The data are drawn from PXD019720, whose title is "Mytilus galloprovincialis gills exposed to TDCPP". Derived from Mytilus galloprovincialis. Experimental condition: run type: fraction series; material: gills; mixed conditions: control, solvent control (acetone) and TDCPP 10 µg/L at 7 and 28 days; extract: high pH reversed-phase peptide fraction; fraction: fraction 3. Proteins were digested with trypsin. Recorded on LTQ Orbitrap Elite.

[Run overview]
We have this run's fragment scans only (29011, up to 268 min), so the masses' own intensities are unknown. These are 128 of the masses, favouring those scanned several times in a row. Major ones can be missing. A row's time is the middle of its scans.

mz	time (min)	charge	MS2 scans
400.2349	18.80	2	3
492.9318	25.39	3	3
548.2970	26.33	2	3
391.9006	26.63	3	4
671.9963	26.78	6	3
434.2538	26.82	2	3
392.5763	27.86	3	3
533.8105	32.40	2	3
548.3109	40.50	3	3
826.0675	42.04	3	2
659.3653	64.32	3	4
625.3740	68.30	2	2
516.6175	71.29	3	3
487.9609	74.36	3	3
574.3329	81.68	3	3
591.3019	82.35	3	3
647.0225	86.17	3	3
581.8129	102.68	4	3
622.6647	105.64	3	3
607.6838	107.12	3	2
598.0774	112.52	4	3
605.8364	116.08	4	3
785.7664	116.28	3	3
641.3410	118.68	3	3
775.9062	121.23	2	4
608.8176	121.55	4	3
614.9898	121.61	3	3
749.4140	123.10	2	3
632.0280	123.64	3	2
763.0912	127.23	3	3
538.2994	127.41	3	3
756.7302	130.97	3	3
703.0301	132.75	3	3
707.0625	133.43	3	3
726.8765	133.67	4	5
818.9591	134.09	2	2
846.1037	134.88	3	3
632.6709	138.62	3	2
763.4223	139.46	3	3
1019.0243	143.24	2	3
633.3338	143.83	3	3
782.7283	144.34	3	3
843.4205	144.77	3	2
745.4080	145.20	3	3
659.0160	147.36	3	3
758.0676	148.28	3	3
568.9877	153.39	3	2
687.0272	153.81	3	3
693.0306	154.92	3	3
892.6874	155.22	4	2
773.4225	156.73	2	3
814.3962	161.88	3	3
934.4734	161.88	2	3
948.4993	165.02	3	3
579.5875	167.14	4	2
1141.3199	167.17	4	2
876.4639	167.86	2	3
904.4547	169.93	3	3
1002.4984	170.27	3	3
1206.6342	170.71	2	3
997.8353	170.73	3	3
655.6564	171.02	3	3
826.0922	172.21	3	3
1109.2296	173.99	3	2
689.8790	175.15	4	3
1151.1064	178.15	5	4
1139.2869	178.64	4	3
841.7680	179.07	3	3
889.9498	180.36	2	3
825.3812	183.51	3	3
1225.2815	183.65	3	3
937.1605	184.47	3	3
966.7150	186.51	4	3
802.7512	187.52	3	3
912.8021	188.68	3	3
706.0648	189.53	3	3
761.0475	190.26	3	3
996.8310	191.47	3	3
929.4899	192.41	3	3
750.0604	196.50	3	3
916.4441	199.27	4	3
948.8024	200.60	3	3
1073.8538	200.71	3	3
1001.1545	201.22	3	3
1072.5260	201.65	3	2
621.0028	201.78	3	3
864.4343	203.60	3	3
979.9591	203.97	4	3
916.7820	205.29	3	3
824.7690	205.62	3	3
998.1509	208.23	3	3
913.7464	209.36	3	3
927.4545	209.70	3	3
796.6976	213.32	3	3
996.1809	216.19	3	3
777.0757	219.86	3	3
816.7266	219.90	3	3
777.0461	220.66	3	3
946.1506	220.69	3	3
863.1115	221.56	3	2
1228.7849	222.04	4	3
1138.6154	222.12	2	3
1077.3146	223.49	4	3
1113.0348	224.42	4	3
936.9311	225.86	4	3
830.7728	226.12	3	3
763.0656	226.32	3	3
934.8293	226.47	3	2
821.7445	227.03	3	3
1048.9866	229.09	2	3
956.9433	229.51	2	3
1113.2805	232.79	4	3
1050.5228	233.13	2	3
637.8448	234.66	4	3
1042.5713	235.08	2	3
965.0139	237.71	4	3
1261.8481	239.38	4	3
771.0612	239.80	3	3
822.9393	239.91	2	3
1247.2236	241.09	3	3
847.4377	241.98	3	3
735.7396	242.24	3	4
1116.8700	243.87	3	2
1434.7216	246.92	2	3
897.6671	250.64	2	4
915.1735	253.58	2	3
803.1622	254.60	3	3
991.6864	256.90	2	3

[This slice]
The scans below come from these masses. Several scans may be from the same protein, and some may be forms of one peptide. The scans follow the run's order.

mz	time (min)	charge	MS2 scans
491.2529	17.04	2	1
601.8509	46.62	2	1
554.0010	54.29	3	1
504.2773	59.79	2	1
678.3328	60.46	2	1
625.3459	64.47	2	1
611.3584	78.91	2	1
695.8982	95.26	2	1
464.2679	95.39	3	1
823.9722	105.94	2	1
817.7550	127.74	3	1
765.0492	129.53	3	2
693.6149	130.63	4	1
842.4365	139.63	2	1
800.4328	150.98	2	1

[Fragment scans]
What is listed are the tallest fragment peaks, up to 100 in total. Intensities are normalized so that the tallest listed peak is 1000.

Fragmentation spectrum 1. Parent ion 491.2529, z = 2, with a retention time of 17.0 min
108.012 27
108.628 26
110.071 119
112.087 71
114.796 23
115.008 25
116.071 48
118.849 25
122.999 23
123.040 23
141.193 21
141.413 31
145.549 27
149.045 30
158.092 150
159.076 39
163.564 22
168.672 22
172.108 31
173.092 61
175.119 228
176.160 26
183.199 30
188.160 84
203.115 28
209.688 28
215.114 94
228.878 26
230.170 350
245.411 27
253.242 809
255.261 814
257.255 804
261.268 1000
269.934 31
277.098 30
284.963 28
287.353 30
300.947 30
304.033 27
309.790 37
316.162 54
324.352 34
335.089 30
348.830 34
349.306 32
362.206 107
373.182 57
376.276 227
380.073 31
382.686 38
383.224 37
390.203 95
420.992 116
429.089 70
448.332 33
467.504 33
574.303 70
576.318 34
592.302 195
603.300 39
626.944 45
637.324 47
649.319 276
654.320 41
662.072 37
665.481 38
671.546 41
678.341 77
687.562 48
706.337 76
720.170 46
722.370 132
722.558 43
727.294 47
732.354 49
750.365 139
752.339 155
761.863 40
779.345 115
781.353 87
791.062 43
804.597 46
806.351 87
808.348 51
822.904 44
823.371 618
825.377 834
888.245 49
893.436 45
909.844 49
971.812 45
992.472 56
Sequence: (tmt)-C(cam)TTGTGR
How sure: 0.55
Also possible: other (confidence 0.45)
Peaks accounted for: cleaved tag (230.17); b4 (649.32); y1 (175.12); b3 (592.30); y1-NH3 (158.09); b5 (750.37); a5 (722.37); a1 (362.21); b1 (390.20); y2-NH3 (215.11); imm. R-NH3 (112.09); y6-H2O (574.30); y4-NH3 (373.18); y3-NH3 (316.16); b5-H2O (732.35)

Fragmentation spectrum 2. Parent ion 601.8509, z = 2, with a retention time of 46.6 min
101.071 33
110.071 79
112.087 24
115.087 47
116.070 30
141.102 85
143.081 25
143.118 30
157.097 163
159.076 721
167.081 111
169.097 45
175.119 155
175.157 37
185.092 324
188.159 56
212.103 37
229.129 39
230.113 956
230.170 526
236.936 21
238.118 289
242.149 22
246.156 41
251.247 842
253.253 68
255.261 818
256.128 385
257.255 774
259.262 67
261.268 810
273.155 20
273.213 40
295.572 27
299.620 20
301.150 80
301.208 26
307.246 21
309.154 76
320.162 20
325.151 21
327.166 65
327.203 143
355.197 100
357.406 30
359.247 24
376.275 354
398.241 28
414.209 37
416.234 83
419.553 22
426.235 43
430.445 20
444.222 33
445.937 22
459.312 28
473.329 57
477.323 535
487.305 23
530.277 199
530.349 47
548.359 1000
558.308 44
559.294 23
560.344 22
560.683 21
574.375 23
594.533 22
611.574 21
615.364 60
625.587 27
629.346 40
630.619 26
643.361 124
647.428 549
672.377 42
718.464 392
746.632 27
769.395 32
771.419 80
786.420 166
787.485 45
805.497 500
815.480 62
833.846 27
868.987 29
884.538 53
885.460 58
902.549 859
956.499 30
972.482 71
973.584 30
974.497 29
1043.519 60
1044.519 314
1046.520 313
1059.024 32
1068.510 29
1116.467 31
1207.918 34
Sequence: SAAAPSAVATK(tmt)
How sure: 0.99
Peaks accounted for: y3 (548.36); b3 (230.11); y7 (902.55); b2 (159.08); y4 (647.43); y2 (477.32); cleaved tag (230.17); y6 (805.50); y5 (718.46); APS internal (256.13); y1 (376.28); PS internal (185.09); APS-H2O internal (238.12); PS-CO internal (157.10); PS-H2O internal (167.08); PSAV internal (355.20); AP-CO internal (141.10); b4 (301.15); AAPS internal (327.17); y7-H2O (884.54); y3-H2O (530.35); AA-CO internal (115.09); AP internal (169.10); y6-H2O (787.49); PSAVA internal (426.24); b3-H2O (212.10); y8 (973.58); y2-H2O (459.31); AA internal (143.08); y1-NH3 (359.25); AVA internal (242.15); a4 (273.16)

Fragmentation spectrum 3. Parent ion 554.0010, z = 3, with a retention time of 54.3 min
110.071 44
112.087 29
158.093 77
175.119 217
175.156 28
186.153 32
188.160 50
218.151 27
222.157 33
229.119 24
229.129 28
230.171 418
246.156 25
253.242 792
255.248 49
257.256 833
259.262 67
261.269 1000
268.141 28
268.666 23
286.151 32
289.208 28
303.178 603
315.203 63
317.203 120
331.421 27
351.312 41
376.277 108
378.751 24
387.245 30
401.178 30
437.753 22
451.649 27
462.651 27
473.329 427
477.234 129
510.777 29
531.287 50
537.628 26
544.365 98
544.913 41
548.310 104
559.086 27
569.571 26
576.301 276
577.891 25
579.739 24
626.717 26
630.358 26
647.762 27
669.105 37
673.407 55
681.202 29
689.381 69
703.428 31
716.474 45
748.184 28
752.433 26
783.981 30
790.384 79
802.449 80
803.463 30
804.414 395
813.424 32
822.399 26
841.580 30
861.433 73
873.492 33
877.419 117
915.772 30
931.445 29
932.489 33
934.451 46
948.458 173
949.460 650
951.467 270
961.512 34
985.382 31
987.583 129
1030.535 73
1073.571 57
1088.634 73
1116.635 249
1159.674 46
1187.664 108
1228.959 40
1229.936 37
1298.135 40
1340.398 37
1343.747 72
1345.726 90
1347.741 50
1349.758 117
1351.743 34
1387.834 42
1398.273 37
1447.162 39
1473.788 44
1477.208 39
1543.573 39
Sequence: (tmt)-K(tmt)EAAEEAPK(tmt)
How sure: 0.90
Peaks accounted for: y2 (473.33); cleaved tag (230.17); b6 (1116.64); b5 (987.58); y1 (376.28); b7 (1187.66); y3 (544.37); y5 (802.45); a6 (1088.63); y8 (1073.57); y4 (673.41); a7 (1159.67); b2 (716.47); y6 (873.49)

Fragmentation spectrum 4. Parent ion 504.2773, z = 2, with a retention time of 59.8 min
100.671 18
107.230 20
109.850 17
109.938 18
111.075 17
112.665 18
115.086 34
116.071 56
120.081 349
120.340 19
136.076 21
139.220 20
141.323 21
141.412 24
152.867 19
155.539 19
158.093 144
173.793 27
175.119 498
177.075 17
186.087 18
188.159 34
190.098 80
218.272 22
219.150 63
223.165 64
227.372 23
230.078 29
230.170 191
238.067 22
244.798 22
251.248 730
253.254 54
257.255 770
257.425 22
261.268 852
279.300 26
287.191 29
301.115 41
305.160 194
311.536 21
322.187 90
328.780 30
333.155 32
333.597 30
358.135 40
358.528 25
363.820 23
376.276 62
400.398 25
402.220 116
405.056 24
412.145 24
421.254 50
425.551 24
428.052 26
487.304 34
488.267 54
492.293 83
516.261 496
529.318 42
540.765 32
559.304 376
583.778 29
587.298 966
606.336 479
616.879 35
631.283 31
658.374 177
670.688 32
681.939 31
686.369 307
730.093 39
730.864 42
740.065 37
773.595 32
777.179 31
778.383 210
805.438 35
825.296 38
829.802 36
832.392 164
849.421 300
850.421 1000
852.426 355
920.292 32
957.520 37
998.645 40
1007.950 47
Sequence: (tmt)-GDNAVFR
How sure: 0.99
Peaks accounted for: b4 (587.30); y1 (175.12); b3 (516.26); y5 (606.34); a4 (559.30); imm. F (120.08); b5 (686.37); y2-NH3 (305.16); cleaved tag (230.17); a5 (658.37); y1-NH3 (158.09); b2 (402.22); y2 (322.19); y4 (492.29); a3 (488.27); y3 (421.25); DNA internal (301.12); b1 (287.19)

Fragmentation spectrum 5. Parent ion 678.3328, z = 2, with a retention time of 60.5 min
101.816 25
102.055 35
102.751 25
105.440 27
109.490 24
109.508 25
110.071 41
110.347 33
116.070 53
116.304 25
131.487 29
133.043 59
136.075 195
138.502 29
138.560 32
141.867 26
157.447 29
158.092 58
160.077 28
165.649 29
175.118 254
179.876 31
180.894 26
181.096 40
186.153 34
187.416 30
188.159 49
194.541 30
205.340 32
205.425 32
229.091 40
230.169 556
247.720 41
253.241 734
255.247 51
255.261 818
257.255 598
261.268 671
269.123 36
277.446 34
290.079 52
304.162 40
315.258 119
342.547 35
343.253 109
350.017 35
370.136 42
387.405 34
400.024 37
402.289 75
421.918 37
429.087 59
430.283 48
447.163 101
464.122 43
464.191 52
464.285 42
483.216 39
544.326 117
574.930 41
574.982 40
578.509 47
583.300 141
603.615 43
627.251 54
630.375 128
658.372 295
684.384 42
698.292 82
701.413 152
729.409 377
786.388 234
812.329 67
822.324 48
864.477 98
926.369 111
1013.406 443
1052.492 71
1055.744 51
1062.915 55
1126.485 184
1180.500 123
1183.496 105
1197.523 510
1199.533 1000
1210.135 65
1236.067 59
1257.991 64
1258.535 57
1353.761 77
Sequence: (tmt)-LSNNAYC(cam)ER
How sure: 0.99
Peaks accounted for: cleaved tag (230.17); y8 (1013.41); b5 (729.41); b4 (658.37); y1 (175.12); imm. Y (136.08); a5 (701.41); a4 (630.38); a1 (315.26); b3 (544.33); y7 (926.37); b1 (343.25); y3-NH3 (447.16); y5 (698.29); a2 (402.29); b7 (1052.49); y6 (812.33); imm. C(cam) (133.04); y1-NH3 (158.09); y4 (627.25); y3 (464.19); b2 (430.28); y2 (304.16); imm. E (102.06)

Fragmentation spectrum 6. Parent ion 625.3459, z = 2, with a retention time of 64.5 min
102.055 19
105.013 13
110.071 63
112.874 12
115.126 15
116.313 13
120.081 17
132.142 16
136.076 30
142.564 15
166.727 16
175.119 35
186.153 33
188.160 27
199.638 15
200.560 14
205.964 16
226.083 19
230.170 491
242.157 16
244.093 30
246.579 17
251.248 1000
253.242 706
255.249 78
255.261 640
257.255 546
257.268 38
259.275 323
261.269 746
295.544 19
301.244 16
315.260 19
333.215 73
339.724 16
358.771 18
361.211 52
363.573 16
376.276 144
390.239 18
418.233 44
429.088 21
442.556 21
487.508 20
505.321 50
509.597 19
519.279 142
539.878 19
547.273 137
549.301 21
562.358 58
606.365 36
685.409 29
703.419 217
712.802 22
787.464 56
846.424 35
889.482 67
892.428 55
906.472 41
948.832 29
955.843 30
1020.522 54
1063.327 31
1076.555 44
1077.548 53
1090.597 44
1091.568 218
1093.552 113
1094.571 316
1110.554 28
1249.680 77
Sequence: (tmt)-MGEPTEK(tmt)
How sure: 0.90
Peaks accounted for: cleaved tag (230.17); y4 (703.42); y1 (376.28); a3 (519.28); b3 (547.27); prec (1249.68); a1 (333.22); y6 (889.48); b1 (361.21); y2 (505.32); b2 (418.23); y3 (606.37); y4-H2O (685.41); imm. E (102.06); a2 (390.24)

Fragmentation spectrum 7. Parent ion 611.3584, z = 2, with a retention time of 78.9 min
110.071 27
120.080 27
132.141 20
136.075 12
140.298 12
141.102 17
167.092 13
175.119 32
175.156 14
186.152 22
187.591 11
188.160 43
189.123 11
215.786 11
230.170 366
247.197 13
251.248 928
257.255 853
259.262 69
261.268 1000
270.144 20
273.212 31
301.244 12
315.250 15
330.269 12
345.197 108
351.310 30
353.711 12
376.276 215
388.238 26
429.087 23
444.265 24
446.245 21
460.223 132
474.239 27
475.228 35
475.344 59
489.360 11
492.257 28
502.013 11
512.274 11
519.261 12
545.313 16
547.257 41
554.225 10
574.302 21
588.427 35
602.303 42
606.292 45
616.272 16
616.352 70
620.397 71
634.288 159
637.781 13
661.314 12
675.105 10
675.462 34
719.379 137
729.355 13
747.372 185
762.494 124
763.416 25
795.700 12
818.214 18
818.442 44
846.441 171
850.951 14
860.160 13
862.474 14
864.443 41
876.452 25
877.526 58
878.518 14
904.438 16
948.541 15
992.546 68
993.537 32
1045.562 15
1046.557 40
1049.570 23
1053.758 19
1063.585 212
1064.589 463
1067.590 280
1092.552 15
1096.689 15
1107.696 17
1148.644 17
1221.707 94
Sequence: (tmt)-DDSSLVK(tmt)
How sure: 0.99
Peaks accounted for: cleaved tag (230.17); y1 (376.28); b5 (747.37); b6 (846.44); b4 (634.29); a5 (719.38); b2 (460.22); y5 (762.49); b1 (345.20); prec (1221.71); y2 (475.34); y6 (877.53); a4 (606.29); a6 (818.44); b3 (547.26); y3 (588.43); y4 (675.46); b4-H2O (616.27); b5-H2O (729.36); a3 (519.26)

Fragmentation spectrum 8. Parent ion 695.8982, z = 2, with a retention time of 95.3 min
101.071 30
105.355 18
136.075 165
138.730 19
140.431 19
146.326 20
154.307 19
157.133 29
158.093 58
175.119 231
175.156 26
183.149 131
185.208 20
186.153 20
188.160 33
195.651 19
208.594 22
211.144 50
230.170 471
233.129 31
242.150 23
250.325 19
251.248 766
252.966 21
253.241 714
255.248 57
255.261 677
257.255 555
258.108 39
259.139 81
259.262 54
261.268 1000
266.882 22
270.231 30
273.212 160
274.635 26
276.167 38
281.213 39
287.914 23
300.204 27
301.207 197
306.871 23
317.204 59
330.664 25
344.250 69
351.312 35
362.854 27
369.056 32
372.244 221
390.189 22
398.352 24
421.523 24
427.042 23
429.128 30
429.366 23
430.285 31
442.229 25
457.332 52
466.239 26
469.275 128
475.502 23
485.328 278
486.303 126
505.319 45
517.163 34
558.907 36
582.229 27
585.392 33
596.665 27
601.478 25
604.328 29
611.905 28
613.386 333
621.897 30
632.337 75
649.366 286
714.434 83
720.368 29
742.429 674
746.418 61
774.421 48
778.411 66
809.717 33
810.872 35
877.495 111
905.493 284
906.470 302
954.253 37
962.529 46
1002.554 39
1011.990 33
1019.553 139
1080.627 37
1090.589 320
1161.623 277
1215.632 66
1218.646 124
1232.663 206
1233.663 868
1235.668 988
Sequence: (tmt)-AAIQEYPITR
How sure: 0.99
Peaks accounted for: b5 (742.43); cleaved tag (230.17); b4 (613.39); y9 (1090.59); y7 (906.47); y5 (649.37); b6 (905.49); b3 (485.33); y1 (175.12); b2 (372.24); b1 (301.21); imm. Y (136.08); a1 (273.21); y8 (1019.55); y4-NH3 (469.28); y4 (486.30); a6 (877.50); a5 (714.43); y2-NH3 (259.14); y5-NH3 (632.34); a2 (344.25); y6 (778.41); y1-NH3 (158.09); a3 (457.33); b7 (1002.55); y2 (276.17); a4 (585.39); imm. Q (101.07); AIQE internal (442.23)

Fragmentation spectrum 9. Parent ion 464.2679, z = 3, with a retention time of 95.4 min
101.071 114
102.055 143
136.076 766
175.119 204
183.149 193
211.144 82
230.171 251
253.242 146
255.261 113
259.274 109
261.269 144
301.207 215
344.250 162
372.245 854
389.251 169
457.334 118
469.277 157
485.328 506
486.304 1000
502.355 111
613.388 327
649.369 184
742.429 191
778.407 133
Same neutral mass as scan 8, in a different charge state and at about the same time. Shared peaks include that scan's b2, b3, b4, b5, y1, y4, y5 and y6.
Sequence: (tmt)-AAIQEYPITR
How sure: 0.99
Peaks accounted for: y4 (486.30); b2 (372.25); imm. Y (136.08); b3 (485.33); b4 (613.39); cleaved tag (230.17); b1 (301.21); y1 (175.12); PI-CO internal (183.15); b5 (742.43); y5 (649.37); y3 (389.25); a2 (344.25); y4-NH3 (469.28); imm. E (102.06); y6 (778.41); a3 (457.33); imm. Q (101.07); PI internal (211.14)

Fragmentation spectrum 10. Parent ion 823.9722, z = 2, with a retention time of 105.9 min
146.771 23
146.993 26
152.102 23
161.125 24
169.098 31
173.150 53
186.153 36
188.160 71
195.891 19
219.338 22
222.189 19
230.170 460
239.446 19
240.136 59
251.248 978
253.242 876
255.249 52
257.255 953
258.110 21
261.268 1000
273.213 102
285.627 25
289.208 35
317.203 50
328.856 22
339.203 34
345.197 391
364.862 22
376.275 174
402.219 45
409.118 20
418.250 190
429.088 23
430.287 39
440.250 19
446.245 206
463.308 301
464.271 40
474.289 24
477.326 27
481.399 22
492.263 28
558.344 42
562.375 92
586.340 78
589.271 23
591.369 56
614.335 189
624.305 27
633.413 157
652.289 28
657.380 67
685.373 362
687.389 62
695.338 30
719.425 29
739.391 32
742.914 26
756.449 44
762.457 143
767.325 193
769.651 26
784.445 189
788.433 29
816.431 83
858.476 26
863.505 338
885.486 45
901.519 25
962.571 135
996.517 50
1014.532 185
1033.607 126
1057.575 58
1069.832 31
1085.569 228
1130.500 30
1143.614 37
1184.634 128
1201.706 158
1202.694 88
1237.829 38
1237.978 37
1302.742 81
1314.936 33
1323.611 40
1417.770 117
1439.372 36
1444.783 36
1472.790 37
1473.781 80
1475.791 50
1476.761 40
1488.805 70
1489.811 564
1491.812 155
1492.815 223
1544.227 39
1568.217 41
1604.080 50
Sequence: (tmt)-DTPAAVTEAVSK(tmt)
How sure: 0.99
Peaks accounted for: cleaved tag (230.17); b1 (345.20); b5 (685.37); y6 (863.51); y2 (463.31); b9 (1085.57); b2 (446.25); a2 (418.25); b4 (614.34); b6 (784.45); b8 (1014.53); y1 (376.28); y10 (1201.71); y4 (633.41); y5 (762.46); y7 (962.57); b10 (1184.63); y8 (1033.61); y3 (562.38); y11 (1302.74); a4 (586.34); a5 (657.38); PAA internal (240.14); a1 (317.20); b8-H2O (996.52); b7 (885.49); a6 (756.45); PAAV internal (339.20); PAAVT internal (440.25)
Probably co-isolated: (tmt)-SLQEELQNTK(tmt), charge 2, m/z 824.47; its peaks: b2 (430.29); y2 (477.33); b3 (558.34); y3 (591.37); b4 (687.39); y4 (719.43); b5 (816.43); b7 (1057.58)

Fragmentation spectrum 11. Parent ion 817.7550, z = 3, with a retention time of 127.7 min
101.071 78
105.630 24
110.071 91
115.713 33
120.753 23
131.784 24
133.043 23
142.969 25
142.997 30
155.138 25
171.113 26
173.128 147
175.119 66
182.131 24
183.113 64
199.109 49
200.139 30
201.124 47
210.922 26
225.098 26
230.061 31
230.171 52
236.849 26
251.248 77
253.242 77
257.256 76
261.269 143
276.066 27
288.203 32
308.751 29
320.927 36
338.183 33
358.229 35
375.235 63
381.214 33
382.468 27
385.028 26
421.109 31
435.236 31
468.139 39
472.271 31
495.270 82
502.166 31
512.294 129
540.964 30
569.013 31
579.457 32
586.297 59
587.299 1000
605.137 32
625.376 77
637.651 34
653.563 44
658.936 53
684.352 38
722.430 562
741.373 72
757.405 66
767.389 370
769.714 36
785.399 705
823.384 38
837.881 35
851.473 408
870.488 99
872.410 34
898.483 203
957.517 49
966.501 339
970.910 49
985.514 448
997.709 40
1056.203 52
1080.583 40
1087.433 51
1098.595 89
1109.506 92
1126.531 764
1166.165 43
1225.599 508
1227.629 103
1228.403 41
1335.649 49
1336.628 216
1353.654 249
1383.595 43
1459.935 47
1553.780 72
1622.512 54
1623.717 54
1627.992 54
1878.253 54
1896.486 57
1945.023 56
Sequence: (tmt)-QNDPTLSLQVC(cam)DEPLHSIR
How sure: 0.99
Peaks accounted for: b3 (587.30); y9 (1126.53); b5 (785.40); y6 (722.43); y10 (1225.60); b7 (985.51); y7 (851.47); b5-H2O (767.39); y8 (966.50); y11 (1353.65); y11-NH3 (1336.63); b6 (898.48); LS-CO internal (173.13); y4 (512.29); a6 (870.49); y9-NH3 (1109.51); imm. H (110.07); b8 (1098.60); y4-NH3 (495.27); imm. Q (101.07); y5 (625.38); y13 (1553.78); y1 (175.12); a5 (757.41); LS-H2O internal (183.11); y3 (375.24); cleaved tag (230.17); y11-H2O (1335.65); PT internal (199.11); a7 (957.52); LS internal (201.12); b8-H2O (1080.58); b4 (684.35); b1 (358.23); LHS internal (338.18); y2 (288.20); b2 (472.27); PLHS internal (435.24); C(cam)D internal (276.07); PT-CO internal (171.11); HS internal (225.10); imm. C(cam) (133.04)

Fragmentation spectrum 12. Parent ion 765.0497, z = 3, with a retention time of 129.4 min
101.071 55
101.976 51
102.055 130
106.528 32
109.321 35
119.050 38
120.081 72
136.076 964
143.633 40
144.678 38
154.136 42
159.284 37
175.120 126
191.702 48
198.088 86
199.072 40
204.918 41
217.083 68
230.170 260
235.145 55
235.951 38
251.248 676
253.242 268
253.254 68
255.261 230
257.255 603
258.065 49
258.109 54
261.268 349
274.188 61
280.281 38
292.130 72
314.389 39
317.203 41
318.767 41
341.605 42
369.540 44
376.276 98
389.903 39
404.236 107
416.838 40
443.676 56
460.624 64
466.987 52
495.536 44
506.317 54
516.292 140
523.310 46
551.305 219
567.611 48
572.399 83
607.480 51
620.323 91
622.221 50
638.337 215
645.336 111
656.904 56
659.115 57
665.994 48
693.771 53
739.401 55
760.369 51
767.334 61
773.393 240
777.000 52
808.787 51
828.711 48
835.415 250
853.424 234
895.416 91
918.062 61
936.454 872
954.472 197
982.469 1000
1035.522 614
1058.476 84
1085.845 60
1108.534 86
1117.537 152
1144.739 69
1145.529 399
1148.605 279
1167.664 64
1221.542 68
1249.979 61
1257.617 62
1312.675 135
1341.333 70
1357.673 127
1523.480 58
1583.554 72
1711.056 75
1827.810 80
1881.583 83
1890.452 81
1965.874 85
Sequence: (tmt)-SSFSQSEYLVYQENQVR
How sure: 0.99
Peaks accounted for: b7 (982.47); imm. Y (136.08); y7 (936.45); y8 (1035.52); b8 (1145.53); y9 (1148.61); cleaved tag (230.17); b6-H2O (835.42); y6 (773.39); b6 (853.42); b3 (551.31); b4 (638.34); a7 (954.47); a8 (1117.54); y4 (516.29); imm. E (102.06); b10 (1357.67); y1 (175.12); y5 (645.34); b2 (404.24); b4-H2O (620.32); imm. F (120.08); YQ internal (292.13); SE internal (217.08); y2 (274.19); imm. Q (101.07); QE internal (258.11); a3 (523.31); b1 (317.20); SE-H2O internal (199.07)

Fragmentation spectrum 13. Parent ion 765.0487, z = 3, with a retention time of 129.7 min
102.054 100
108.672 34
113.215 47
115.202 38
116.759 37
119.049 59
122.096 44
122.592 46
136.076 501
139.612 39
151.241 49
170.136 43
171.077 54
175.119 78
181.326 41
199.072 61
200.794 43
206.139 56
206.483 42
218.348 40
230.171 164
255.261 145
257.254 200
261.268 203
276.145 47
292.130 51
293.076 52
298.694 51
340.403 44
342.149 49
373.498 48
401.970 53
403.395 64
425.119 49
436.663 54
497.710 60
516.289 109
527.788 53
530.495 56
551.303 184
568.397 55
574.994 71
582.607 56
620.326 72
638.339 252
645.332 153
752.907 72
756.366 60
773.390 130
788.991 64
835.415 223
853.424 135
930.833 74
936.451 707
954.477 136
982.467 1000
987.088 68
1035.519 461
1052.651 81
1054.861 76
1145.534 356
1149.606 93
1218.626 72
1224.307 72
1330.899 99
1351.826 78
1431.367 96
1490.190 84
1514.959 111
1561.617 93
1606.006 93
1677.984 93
The same precursor as scan 12 and at about the same time. Shared peaks include scan 12's b7, b8, y1, y4, y5, y6, y7 and y8.
Sequence: (tmt)-SSFSQSEYLVYQENQVR
How sure: 0.99
Peaks accounted for: b7 (982.47); y7 (936.45); imm. Y (136.08); y8 (1035.52); b8 (1145.53); b4 (638.34); b6-H2O (835.42); b3 (551.30); cleaved tag (230.17); y5 (645.33); a7 (954.48); b6 (853.42); y6 (773.39); y4 (516.29); imm. E (102.05); y1 (175.12); b4-H2O (620.33); y6-NH3 (756.37); YQ internal (292.13)

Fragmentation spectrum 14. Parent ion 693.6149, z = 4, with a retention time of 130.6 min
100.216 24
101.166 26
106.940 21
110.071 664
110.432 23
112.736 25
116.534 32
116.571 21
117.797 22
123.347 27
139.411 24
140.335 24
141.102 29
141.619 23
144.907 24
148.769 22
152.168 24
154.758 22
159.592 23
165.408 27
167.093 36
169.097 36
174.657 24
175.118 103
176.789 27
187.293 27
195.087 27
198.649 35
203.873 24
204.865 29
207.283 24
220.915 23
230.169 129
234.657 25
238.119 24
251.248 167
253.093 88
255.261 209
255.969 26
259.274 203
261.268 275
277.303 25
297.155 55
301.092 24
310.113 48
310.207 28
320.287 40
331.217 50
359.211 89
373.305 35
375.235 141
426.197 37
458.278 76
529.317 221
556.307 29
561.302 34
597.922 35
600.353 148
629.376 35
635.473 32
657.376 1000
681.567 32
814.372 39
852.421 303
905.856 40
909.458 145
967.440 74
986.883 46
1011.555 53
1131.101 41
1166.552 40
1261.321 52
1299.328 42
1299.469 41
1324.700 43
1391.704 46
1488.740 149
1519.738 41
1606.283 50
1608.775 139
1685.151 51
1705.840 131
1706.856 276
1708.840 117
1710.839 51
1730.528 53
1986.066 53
Sequence: (tmt)-EVAAGHDPAQELK(tmt)DSGFADLSR
How sure: 0.99
Peaks accounted for: b5 (657.38); imm. H (110.07); y8 (852.42); b3 (529.32); b4 (600.35); b7 (909.46); y3 (375.24); cleaved tag (230.17); y1 (175.12); b1 (359.21); HD internal (253.09); b2 (458.28); y9 (967.44); PAQ internal (297.16); a1 (331.22); GHD internal (310.11); y10 (1324.70); PAQE internal (426.20); PA internal (169.10); GH-CO internal (167.09); a5 (629.38); y5 (561.30); PA-CO internal (141.10); GH internal (195.09)

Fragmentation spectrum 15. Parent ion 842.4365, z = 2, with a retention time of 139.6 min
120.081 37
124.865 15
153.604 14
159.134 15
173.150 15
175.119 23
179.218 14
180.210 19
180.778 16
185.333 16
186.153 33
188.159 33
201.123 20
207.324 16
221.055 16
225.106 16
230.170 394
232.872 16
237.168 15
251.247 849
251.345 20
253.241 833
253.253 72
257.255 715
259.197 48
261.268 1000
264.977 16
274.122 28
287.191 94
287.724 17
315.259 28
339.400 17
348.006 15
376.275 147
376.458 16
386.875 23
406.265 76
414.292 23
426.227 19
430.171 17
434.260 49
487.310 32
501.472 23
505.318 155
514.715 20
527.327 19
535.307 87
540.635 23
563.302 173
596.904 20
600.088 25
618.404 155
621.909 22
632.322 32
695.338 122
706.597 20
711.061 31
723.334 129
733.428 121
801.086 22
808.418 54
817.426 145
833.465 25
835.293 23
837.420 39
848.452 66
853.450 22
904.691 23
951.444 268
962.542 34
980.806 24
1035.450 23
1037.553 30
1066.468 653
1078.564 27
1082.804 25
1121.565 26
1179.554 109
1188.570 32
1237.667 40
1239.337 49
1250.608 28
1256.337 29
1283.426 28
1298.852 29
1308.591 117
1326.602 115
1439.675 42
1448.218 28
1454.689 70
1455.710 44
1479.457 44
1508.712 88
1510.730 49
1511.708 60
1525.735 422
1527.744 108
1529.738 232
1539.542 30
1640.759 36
Sequence: (tmt)-GFEC(cam)LDDIEK(tmt)
How sure: 0.99
Peaks accounted for: b7 (1066.47); cleaved tag (230.17); b6 (951.44); b3 (563.30); y3 (618.40); y2 (505.32); y1 (376.28); b4 (723.33); a4 (695.34); y4 (733.43); b9 (1308.59); b8 (1179.55); b1 (287.19); a3 (535.31); a2 (406.27); y5 (848.45); b2 (434.26); a1 (259.20); imm. F (120.08); y2-H2O (487.31); y8 (1250.61); y7 (1121.57)

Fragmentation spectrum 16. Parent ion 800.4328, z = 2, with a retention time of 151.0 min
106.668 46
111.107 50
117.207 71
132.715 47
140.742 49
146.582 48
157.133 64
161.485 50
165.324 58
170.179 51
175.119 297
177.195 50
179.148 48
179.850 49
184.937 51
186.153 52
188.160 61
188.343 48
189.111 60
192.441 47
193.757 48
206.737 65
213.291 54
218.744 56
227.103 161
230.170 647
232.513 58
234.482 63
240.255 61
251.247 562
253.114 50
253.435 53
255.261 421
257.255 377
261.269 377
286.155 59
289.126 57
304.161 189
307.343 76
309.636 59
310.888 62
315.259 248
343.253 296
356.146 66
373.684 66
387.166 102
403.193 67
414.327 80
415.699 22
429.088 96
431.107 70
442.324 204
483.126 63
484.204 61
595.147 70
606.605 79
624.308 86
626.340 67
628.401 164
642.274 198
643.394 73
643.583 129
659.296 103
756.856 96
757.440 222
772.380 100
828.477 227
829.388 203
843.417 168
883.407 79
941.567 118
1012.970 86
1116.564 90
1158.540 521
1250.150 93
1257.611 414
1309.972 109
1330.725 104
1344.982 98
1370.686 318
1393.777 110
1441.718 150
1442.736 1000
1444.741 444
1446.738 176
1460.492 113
Sequence: (tmt)-IVWEALPEEER
How sure: 0.99
Peaks accounted for: cleaved tag (230.17); y9 (1158.54); y10 (1257.61); y1 (175.12); b1 (343.25); a1 (315.26); b5 (828.48); b4 (757.44); b2 (442.32); y5-NH3 (642.27); y2 (304.16); y7 (843.42); b3 (628.40); b6 (941.57); y5 (659.30); WEA internal (387.17); y6 (772.38); a2 (414.33); PEE internal (356.15); y2-H2O (286.16)

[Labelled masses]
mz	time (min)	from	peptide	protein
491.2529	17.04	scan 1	(tmt)-C(cam)TTGTGR (uncertain)	Large subunit ribosomal protein L37e (A0A8B6BGD5), if the peptide is right
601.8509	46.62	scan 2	SAAAPSAVATK(tmt)	Large subunit ribosomal protein L37e (A0A8B6BGD5)
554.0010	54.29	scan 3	(tmt)-K(tmt)EAAEEAPK(tmt)	Poly [ADP-ribose] polymerase (A0A8B6CNC1)
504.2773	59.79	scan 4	(tmt)-GDNAVFR	Ig-like domain-containing protein (A0A8B6GLX4)
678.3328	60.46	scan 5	(tmt)-LSNNAYC(cam)ER	NADH dehydrogenase [ubiquinone] 1 alpha subcomplex subunit 7 (A0A8B6FLR3)
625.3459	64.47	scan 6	(tmt)-MGEPTEK(tmt)	Dynein intermediate chain 2, axonemal (A0A8B6HJV7)
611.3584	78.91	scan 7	(tmt)-DDSSLVK(tmt)	Poly [ADP-ribose] polymerase (A0A8B6CNC1)
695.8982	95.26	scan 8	(tmt)-AAIQEYPITR	phenylalanine 4-monooxygenase (A0A8B6G0G5)
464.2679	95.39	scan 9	(tmt)-AAIQEYPITR	phenylalanine 4-monooxygenase (A0A8B6G0G5)
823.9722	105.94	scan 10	(tmt)-DTPAAVTEAVSK(tmt)	Uncharacterized protein (A0A8B6BGA0)
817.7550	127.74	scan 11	(tmt)-QNDPTLSLQVC(cam)DEPLHSIR	Dynein intermediate chain 2, axonemal (A0A8B6HJV7)
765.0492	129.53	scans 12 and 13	(tmt)-SSFSQSEYLVYQENQVR	Poly [ADP-ribose] polymerase (A0A8B6CNC1)
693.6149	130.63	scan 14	(tmt)-EVAAGHDPAQELK(tmt)DSGFADLSR	Ig-like domain-containing protein (A0A8B6GLX4)
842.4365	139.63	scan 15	(tmt)-GFEC(cam)LDDIEK(tmt)	Poly [ADP-ribose] polymerase (A0A8B6CNC1)
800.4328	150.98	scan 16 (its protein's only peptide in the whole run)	(tmt)-IVWEALPEEER	VWFA domain-containing protein (A0A8B6BZC7) (rests on one peptide)

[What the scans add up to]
- Scans 3, 7, 12, 13 and 15: 4 peptides of Poly [ADP-ribose] polymerase (MGAL_10B072802, A0A8B6CNC1). These scans cover residues 20-28, 223-232, 449-455 and 503-519 of its 528 residues.
- Scans 4 and 14: 2 peptides of Ig-like domain-containing protein (MGAL_10B015536, A0A8B6GLX4). These scans cover residues 236-242 and 499-520 of its 588 residues.
- Scans 6 and 11: 2 peptides of Dynein intermediate chain 2, axonemal (MGAL_10B003073, A0A8B6HJV7). These scans cover residues 296-302 and 440-458 of its 614 residues.